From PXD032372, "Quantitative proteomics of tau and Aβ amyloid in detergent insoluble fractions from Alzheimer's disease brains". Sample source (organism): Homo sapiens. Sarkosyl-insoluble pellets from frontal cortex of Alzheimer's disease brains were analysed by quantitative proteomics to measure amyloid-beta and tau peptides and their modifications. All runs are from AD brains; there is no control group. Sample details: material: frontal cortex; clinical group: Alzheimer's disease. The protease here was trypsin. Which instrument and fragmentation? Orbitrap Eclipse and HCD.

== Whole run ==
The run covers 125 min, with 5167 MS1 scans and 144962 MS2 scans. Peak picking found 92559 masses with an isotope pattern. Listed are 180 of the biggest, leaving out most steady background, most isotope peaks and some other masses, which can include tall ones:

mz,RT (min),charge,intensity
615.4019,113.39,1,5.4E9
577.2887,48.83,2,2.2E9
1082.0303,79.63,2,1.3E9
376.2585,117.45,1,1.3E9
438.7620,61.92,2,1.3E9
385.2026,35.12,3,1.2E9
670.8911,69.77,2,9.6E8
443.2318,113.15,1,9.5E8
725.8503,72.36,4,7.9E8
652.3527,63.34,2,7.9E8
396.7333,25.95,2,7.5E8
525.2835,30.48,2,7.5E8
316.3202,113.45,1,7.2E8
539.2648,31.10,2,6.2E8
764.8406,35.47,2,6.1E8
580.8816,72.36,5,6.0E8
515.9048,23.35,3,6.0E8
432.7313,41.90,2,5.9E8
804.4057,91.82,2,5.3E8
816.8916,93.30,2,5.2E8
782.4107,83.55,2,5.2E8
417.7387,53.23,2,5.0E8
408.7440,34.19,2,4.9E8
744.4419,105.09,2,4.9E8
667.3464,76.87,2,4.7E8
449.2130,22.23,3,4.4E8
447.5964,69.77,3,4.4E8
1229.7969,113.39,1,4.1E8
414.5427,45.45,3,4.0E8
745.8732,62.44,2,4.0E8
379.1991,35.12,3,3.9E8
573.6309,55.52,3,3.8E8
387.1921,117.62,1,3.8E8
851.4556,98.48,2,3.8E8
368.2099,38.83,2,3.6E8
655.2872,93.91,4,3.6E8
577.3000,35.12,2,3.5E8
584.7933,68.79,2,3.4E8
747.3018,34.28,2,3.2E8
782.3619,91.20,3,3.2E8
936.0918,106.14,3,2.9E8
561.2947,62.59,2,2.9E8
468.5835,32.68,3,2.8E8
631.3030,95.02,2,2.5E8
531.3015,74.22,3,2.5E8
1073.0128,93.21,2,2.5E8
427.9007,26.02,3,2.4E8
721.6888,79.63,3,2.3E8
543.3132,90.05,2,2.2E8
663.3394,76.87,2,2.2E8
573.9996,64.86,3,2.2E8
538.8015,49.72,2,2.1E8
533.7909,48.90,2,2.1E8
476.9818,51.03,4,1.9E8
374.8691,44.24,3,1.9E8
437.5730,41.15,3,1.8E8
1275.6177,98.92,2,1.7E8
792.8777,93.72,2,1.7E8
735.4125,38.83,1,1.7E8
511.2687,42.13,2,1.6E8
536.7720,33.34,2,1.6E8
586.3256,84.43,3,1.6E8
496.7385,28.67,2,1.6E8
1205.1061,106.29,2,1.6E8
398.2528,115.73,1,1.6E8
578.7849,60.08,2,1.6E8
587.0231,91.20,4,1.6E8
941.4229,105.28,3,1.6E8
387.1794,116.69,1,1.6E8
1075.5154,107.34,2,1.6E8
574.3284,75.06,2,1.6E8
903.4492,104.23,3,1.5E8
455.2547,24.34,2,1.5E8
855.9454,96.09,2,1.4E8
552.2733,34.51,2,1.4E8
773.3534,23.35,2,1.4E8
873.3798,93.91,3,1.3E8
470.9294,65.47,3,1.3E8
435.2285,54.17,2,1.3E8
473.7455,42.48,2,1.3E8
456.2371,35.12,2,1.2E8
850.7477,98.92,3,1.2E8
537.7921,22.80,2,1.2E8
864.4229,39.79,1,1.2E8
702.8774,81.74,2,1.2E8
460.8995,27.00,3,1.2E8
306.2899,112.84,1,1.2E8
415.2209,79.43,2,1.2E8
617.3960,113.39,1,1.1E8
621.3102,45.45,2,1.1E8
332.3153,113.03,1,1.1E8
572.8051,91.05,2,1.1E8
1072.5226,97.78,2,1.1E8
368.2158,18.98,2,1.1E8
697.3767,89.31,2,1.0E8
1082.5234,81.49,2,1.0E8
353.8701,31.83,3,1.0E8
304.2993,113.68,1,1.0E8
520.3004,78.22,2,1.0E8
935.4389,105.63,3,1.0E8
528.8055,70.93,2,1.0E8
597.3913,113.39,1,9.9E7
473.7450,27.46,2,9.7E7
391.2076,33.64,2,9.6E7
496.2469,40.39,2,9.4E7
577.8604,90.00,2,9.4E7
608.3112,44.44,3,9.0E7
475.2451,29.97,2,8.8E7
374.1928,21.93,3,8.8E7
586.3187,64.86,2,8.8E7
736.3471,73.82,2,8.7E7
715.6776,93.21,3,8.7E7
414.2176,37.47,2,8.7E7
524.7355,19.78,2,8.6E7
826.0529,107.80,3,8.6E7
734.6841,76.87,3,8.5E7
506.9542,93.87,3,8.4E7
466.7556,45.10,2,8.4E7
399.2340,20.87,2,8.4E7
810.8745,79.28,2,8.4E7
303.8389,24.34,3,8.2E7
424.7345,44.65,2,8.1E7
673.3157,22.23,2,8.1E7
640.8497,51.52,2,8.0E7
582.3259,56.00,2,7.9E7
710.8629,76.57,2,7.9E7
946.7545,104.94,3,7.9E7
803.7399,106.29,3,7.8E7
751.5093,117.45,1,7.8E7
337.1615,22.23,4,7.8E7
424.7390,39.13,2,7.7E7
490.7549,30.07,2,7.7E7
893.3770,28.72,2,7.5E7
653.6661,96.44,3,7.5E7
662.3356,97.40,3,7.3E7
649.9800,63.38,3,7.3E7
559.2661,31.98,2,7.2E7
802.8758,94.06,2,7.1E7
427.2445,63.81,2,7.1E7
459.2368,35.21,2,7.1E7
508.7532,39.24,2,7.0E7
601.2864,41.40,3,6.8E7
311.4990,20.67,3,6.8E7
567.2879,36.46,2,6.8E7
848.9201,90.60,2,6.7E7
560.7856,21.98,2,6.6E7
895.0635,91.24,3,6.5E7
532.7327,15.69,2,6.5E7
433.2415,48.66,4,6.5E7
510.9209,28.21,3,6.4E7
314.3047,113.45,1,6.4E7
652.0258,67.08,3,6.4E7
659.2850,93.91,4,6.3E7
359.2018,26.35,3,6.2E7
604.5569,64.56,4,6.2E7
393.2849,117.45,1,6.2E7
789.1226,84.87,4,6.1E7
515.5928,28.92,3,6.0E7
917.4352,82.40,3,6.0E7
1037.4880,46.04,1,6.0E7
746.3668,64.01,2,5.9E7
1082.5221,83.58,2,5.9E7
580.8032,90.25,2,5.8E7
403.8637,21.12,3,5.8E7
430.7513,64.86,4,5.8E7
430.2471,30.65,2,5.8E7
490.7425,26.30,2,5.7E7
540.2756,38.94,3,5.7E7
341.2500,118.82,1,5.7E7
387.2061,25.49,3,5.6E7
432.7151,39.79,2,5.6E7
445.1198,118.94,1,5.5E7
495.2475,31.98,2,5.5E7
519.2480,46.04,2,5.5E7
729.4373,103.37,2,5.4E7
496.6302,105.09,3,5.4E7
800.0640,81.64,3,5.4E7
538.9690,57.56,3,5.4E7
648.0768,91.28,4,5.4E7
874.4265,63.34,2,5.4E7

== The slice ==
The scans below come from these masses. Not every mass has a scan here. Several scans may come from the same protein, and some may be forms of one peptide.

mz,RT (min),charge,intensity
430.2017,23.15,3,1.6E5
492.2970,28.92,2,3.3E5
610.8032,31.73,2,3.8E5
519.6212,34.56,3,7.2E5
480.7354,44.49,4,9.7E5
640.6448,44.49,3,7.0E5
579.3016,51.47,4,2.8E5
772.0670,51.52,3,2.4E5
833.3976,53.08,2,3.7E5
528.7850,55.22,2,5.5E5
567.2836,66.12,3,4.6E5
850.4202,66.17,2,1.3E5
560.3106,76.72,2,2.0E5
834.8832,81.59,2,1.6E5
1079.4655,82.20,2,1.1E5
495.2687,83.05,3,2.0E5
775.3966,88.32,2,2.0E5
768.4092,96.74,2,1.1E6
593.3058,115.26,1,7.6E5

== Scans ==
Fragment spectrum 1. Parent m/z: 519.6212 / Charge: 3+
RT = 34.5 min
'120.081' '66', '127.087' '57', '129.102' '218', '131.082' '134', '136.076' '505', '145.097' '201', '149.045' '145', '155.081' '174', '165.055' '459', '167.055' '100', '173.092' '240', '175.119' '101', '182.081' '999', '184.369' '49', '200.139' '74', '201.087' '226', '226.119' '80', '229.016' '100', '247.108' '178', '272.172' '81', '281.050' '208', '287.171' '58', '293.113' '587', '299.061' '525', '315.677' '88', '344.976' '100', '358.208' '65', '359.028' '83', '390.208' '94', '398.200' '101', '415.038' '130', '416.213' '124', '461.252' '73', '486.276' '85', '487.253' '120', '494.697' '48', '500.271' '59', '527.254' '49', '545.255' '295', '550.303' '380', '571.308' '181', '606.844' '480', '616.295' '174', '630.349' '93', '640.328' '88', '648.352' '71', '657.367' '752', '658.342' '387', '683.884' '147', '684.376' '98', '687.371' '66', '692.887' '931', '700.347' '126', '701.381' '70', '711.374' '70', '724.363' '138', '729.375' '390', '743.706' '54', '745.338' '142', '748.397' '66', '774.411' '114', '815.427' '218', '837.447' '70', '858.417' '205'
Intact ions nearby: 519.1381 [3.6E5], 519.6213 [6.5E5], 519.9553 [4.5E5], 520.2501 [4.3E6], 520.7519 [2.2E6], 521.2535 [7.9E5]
Peaks accounted for: a2 145.097 | b2-H2O 155.081 | b2 173.092 | y1 175.119 | b3-H2O 226.119 | y4 390.208 | y5 461.252 | y10++ 486.276 | y11++ 550.303 | y12++ 606.844 | b14++ 648.352 | y13++ 657.367 | y14-H2O++ 683.884 | y14-NH3++ 684.376 | y14++ 692.887 | y9 815.427
Candidates, best first:
1) ATATLQRPGSLAAGSR | 99%

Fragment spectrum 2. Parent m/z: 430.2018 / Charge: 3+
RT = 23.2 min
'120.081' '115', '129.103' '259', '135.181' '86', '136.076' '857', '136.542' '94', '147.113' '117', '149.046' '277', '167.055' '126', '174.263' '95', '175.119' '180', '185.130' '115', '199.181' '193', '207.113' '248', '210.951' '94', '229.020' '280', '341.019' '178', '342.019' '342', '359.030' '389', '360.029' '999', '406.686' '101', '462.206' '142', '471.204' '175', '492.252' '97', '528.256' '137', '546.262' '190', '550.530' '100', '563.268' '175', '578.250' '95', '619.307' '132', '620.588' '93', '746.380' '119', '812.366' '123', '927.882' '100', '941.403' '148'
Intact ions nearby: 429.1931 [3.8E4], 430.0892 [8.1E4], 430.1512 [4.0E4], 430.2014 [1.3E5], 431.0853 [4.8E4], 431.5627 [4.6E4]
Peaks accounted for: imm Y 136.076 | y1 175.119 | a2 207.113 | y6++ 406.686 | y7-H2O++ 462.206 | y7++ 471.204 | y4-H2O 528.256 | y4 546.262 | y9++ 563.268 | y6 812.366 | y7 941.403
Candidates, best first:
1) YALEEHENQR | 99%

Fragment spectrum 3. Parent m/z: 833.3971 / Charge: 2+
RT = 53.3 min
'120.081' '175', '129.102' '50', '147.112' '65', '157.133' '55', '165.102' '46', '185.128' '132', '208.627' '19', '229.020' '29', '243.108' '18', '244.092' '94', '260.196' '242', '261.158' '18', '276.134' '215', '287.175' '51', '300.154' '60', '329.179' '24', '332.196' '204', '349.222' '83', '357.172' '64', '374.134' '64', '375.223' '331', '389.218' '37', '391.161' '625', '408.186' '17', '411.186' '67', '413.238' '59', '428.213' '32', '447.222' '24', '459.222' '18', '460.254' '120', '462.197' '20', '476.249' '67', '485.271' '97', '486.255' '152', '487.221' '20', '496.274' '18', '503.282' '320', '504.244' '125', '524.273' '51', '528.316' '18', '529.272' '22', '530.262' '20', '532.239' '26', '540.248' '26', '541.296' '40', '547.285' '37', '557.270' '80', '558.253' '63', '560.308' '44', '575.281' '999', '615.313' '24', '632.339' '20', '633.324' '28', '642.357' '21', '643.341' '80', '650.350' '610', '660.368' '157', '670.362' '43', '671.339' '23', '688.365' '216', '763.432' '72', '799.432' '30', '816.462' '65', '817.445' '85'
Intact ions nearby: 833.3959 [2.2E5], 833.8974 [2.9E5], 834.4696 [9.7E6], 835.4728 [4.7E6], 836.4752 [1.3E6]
Peaks accounted for: imm F 120.081 | a2 157.133 | b2 185.128 | int. AGD 244.092 | int. FAG 276.134 | b3 332.196 | int. LFAG 389.218 | int. FAGD 391.161 | b5 460.254 | a6 547.285 | b6-H2O 557.270 | b6 575.281 | a7 660.368 | b7 688.365
Candidates, best first:
1) ALFAGDIEEMEERR | 85%
2) anything else | 15%

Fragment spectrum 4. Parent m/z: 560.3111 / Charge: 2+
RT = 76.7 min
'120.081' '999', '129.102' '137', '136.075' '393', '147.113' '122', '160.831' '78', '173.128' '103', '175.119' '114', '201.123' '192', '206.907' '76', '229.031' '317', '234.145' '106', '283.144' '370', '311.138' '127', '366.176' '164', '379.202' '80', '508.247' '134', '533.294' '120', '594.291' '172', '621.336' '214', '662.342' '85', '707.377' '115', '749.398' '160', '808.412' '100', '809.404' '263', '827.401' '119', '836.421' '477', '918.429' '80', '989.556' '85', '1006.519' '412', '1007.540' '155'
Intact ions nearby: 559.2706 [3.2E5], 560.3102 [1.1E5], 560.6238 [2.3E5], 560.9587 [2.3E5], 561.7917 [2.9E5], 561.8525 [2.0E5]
Peaks accounted for: imm F 120.081 | int. LS-CO 173.128 | y1 175.119 | int. LS 201.123 | y3 379.202 | y4 508.247 | y5 621.336 | y6 749.398 | y7 836.421 | y9 1006.519
Candidates, best first:
1) IGLSQLEGFR | 99%

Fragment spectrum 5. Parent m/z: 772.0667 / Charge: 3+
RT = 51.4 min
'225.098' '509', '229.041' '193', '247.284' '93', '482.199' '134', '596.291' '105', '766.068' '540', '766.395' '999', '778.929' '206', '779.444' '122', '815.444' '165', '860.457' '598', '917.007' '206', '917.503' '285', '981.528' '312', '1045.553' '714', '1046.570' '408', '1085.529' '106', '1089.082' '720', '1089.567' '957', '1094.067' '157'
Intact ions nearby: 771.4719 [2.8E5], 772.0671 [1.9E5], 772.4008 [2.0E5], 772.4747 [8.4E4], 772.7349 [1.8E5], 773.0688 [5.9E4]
Peaks accounted for: b2 225.098 | b4 482.199 | precursor-H2O+++ 766.068 | precursor-NH3+++ 766.395 | y16++ 778.929 | y9 815.444 | y17++ 860.457 | y18++ 917.007 | y18++ isotope 917.503 | y19++ 981.528 | y20++ 1045.553 | y21++ 1089.082
Candidates, best first:
1) HSQELYATATLQRPGSLAAGSR | 90%

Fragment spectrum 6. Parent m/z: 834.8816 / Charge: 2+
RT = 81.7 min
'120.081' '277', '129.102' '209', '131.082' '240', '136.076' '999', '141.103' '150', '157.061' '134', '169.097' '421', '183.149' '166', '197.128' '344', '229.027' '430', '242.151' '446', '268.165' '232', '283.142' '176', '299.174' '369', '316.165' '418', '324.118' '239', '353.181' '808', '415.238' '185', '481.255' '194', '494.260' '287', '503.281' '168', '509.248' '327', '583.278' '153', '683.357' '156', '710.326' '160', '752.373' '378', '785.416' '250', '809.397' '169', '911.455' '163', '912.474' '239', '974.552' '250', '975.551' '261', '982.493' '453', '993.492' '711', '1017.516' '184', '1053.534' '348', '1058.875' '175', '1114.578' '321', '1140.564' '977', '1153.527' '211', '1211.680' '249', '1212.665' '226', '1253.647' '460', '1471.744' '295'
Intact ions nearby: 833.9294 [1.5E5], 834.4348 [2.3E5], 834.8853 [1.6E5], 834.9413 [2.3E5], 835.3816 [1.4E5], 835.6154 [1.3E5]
Peaks accounted for: y1-H2O 129.102 | imm Y 136.076 | a2 197.128 | b3 353.181 | y4 494.260 | y6 710.326 | y7 809.397 | y9 993.492 | y10 1153.527
Candidates, best first:
1) (pyro)-QLQYC(cam)PSVESPYSK | 90%

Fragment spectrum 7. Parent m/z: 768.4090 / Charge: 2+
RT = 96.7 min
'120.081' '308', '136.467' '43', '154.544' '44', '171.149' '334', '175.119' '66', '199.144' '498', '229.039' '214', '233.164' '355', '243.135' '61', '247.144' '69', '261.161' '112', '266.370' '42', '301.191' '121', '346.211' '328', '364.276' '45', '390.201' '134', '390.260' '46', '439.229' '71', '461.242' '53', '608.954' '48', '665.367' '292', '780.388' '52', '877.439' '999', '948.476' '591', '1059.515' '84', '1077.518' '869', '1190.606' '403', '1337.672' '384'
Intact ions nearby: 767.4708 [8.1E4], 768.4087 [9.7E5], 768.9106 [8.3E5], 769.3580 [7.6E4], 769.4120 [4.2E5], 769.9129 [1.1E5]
Peaks accounted for: imm F 120.081 | a2 171.149 | y1 175.119 | b2 199.144 | int. FI-CO 233.164 | int. IE 243.135 | int. VF 247.144 | int. FI 261.161 | b3 346.211 | int. FIE 390.201 | y7++ 439.229 | int. FIEA 461.242 | y5 665.367 | y6 780.388 | y7 877.439 | y8 948.476 | y9-H2O 1059.515 | y9 1077.518 | y10 1190.606 | y11 1337.672
Candidates, best first:
1) VVFIEAPDFETLR | 99%

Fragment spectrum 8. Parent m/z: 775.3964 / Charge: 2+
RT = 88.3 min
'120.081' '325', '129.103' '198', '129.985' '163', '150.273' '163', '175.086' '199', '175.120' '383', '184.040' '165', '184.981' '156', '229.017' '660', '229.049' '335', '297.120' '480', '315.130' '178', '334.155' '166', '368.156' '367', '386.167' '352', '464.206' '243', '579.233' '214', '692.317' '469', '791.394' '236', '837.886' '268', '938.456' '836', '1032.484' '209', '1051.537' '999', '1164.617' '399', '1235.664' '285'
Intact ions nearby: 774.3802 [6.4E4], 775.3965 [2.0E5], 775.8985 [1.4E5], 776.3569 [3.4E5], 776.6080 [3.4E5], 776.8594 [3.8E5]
Peaks accounted for: imm F 120.081 | y1 175.120 | b3-H2O 297.120 | b3 315.130 | b4-H2O 368.156 | b4 386.167 | y4 464.206 | y5 579.233 | y6 692.317 | y7 791.394 | y8 938.456 | y9 1051.537 | y10 1164.617 | y11 1235.664
Candidates, best first:
1) EGQAIIFVIDSSDR | 99%

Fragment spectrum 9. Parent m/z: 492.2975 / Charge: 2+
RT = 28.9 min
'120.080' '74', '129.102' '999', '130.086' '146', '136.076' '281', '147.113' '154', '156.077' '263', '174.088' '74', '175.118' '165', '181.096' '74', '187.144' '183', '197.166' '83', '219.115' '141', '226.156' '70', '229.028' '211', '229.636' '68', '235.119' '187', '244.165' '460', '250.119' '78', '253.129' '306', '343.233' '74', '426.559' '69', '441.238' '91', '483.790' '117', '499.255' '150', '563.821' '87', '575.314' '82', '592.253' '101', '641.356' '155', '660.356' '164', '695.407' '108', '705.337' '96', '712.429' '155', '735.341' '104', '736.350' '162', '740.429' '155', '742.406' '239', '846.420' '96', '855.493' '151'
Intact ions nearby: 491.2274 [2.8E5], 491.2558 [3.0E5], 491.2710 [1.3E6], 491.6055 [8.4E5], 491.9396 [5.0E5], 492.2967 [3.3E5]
Peaks accounted for: y1-H2O 129.102 | y1-NH3 130.086 | y1 147.113 | y2-H2O 226.156 | y2 244.165 | y3 343.233 | precursor-NH3++ 483.790 | b6 641.356 | a7 712.429 | b7 740.429 | y7 742.406 | y8 855.493
Candidates, best first:
1) KIGNVEVPK | 99%

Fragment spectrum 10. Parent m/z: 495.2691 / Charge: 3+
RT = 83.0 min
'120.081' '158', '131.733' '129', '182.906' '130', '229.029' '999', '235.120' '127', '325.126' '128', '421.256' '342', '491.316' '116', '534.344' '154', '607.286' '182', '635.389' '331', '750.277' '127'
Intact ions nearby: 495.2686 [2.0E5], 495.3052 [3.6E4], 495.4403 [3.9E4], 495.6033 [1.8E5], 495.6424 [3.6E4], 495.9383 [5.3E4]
Peaks accounted for: imm F 120.081 | y3 421.256 | y4 534.344 | b6 607.286 | y5 635.389
Candidates, best first:
1) ASPHDVLETIFVR | 90%

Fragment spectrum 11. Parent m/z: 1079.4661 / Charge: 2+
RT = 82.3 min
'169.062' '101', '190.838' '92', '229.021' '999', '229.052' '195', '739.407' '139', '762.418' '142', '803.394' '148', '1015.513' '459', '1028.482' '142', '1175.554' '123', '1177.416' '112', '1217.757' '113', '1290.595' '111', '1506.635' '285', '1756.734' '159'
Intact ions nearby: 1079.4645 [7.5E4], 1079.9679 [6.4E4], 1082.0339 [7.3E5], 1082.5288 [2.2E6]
Peaks accounted for: y8 1028.482 | y9 1175.554 | y10 1290.595 | y12 1506.635 | y14 1756.734
Candidates, best first:
1) LC(cam)QSYSEDFSENQFFTR | 90%

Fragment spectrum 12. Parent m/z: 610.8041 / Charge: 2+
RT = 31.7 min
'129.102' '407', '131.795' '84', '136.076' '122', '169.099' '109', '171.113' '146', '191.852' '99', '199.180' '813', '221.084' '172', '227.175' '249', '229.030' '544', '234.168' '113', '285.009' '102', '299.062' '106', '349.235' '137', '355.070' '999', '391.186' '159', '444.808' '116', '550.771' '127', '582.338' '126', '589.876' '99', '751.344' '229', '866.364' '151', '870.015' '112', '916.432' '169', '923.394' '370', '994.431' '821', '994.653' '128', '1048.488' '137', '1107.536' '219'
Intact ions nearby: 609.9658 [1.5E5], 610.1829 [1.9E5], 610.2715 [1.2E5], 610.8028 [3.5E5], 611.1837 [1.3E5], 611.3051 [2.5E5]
Peaks accounted for: y1-H2O 129.102 | a2 199.180 | b2 227.175 | y3 391.186 | y7 751.344 | y8 866.364 | y9 923.394 | y10 994.431
Candidates, best first:
1) ILAGDSSSVDEK | 99%

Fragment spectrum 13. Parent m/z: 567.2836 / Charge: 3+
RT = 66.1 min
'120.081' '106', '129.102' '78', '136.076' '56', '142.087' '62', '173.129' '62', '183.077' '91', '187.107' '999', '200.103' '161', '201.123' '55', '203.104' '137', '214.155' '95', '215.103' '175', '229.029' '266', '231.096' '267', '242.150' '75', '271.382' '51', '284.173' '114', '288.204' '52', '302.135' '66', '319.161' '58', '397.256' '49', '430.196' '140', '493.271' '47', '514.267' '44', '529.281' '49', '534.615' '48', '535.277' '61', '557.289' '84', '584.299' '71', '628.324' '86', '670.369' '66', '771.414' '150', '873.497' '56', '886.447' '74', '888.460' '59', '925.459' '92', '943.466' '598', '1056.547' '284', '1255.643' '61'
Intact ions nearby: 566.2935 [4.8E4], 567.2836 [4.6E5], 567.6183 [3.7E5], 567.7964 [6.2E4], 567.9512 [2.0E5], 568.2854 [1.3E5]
Peaks accounted for: y1-H2O 129.102 | int. VT-CO 173.129 | a2 187.107 | int. AQ 200.103 | int. VT 201.123 | int. TE-CO 203.104 | int. QI-CO 214.155 | b2 215.103 | int. TE 231.096 | int. QI 242.150 | y2 284.173 | int. TEA 302.135 | y3 397.256 | int. TEAQ 430.196 | y4 557.289 | y10-NH3++ 584.299 | y11++ 628.324 | y5 670.369 | y6 771.414 | y7 886.447 | y8-H2O 925.459 | y8 943.466 | y9 1056.547 | y11 1255.643
Candidates, best first:
1) DVTEAQIGDTLC(cam)LHK | 99%

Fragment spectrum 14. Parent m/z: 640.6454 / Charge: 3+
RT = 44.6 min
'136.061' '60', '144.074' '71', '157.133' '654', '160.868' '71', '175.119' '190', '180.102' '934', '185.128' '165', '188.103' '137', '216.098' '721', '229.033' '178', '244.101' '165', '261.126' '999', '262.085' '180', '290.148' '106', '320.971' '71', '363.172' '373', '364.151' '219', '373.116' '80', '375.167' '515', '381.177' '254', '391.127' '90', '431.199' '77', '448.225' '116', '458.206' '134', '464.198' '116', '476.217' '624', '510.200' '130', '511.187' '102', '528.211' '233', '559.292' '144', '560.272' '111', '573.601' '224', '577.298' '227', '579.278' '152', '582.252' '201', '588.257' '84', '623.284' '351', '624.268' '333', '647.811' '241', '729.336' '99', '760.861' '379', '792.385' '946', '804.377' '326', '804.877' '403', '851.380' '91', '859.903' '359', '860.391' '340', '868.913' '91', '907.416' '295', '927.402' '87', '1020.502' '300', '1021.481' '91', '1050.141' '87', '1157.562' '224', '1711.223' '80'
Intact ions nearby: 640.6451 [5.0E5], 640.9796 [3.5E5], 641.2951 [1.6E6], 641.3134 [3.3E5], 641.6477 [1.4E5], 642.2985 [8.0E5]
Peaks accounted for: a2 157.133 | y1 175.119 | b2 185.128 | y2 290.148 | y9++ 579.278 | y4 582.252 | y10++ 647.811 | int. PEHHID 729.336 | y12++ 760.861 | y6 792.385 | y13++ 804.377 | y13++ isotope 804.877 | y14-NH3++ 859.903 | y7 907.416 | y8 1020.502 | y9 1157.562
Candidates, best first:
1) ALQSPEHHIDPIYEDR | 99%

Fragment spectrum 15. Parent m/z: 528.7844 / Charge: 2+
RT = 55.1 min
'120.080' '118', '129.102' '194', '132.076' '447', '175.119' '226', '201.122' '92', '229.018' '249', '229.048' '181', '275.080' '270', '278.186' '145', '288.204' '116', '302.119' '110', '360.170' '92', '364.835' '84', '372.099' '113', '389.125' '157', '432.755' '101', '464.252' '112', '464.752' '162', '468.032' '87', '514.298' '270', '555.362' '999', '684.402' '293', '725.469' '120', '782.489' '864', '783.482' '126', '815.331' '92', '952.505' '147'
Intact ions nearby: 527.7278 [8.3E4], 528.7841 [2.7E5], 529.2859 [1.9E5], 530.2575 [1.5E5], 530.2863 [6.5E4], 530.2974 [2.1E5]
Peaks accounted for: y1 175.119 | b2 275.080 | y5++ 278.186 | b4-NH3 372.099 | b4 389.125 | y5 555.362 | y7 725.469 | y8 782.489
Candidates, best first:
1) NC(cam)GGIPALVR | 99%

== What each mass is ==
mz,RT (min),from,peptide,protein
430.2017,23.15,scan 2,YALEEHENQR,UNC13C
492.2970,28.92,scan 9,KIGNVEVPK,GUF1
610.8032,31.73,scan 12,ILAGDSSSVDEK,UNC13C
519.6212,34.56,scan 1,ATATLQRPGSLAAGSR,CTNND2
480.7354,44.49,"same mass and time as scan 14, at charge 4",ALQSPEHHIDPIYEDR,CTNND2
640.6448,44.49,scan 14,ALQSPEHHIDPIYEDR,CTNND2
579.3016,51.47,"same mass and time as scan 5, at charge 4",HSQELYATATLQRPGSLAAGSR,CTNND2
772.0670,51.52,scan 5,HSQELYATATLQRPGSLAAGSR,CTNND2
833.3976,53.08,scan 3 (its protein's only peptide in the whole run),ALFAGDIEEMEERR,ELAC2 (rests on one peptide)
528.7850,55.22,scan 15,NC(cam)GGIPALVR,CTNND2
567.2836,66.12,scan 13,DVTEAQIGDTLC(cam)LHK,GUF1
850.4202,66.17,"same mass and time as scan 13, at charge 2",DVTEAQIGDTLC(cam)LHK,GUF1
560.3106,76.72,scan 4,IGLSQLEGFR,DAGLA
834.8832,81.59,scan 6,(pyro)-QLQYC(cam)PSVESPYSK,CTNND2
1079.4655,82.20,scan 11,LC(cam)QSYSEDFSENQFFTR,UNC13C
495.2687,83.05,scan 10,ASPHDVLETIFVR,ATG13
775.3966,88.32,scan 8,EGQAIIFVIDSSDR,ARL6
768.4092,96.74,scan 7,VVFIEAPDFETLR,MPP2
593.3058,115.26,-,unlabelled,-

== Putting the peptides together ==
- Scans 1, 5, 6, 14 and 15: 5 peptides of Catenin delta-2 (CTNND2, Q9UQB3). These scans cover residues 375-396, 412-427, 505-518 and 634-643 of its 1225 residues.
- Scans 2, 11 and 12: 3 peptides of Protein unc-13 homolog C (UNC13C, Q8NB66). These scans cover residues 556-572, 991-1002 and 1641-1650 of its 2214 residues.
- Scans 9 and 13: 2 peptides of Translation factor GUF1, mitochondrial (GUF1, Q8N442). These scans cover residues 327-341 and 648-656 of its 669 residues.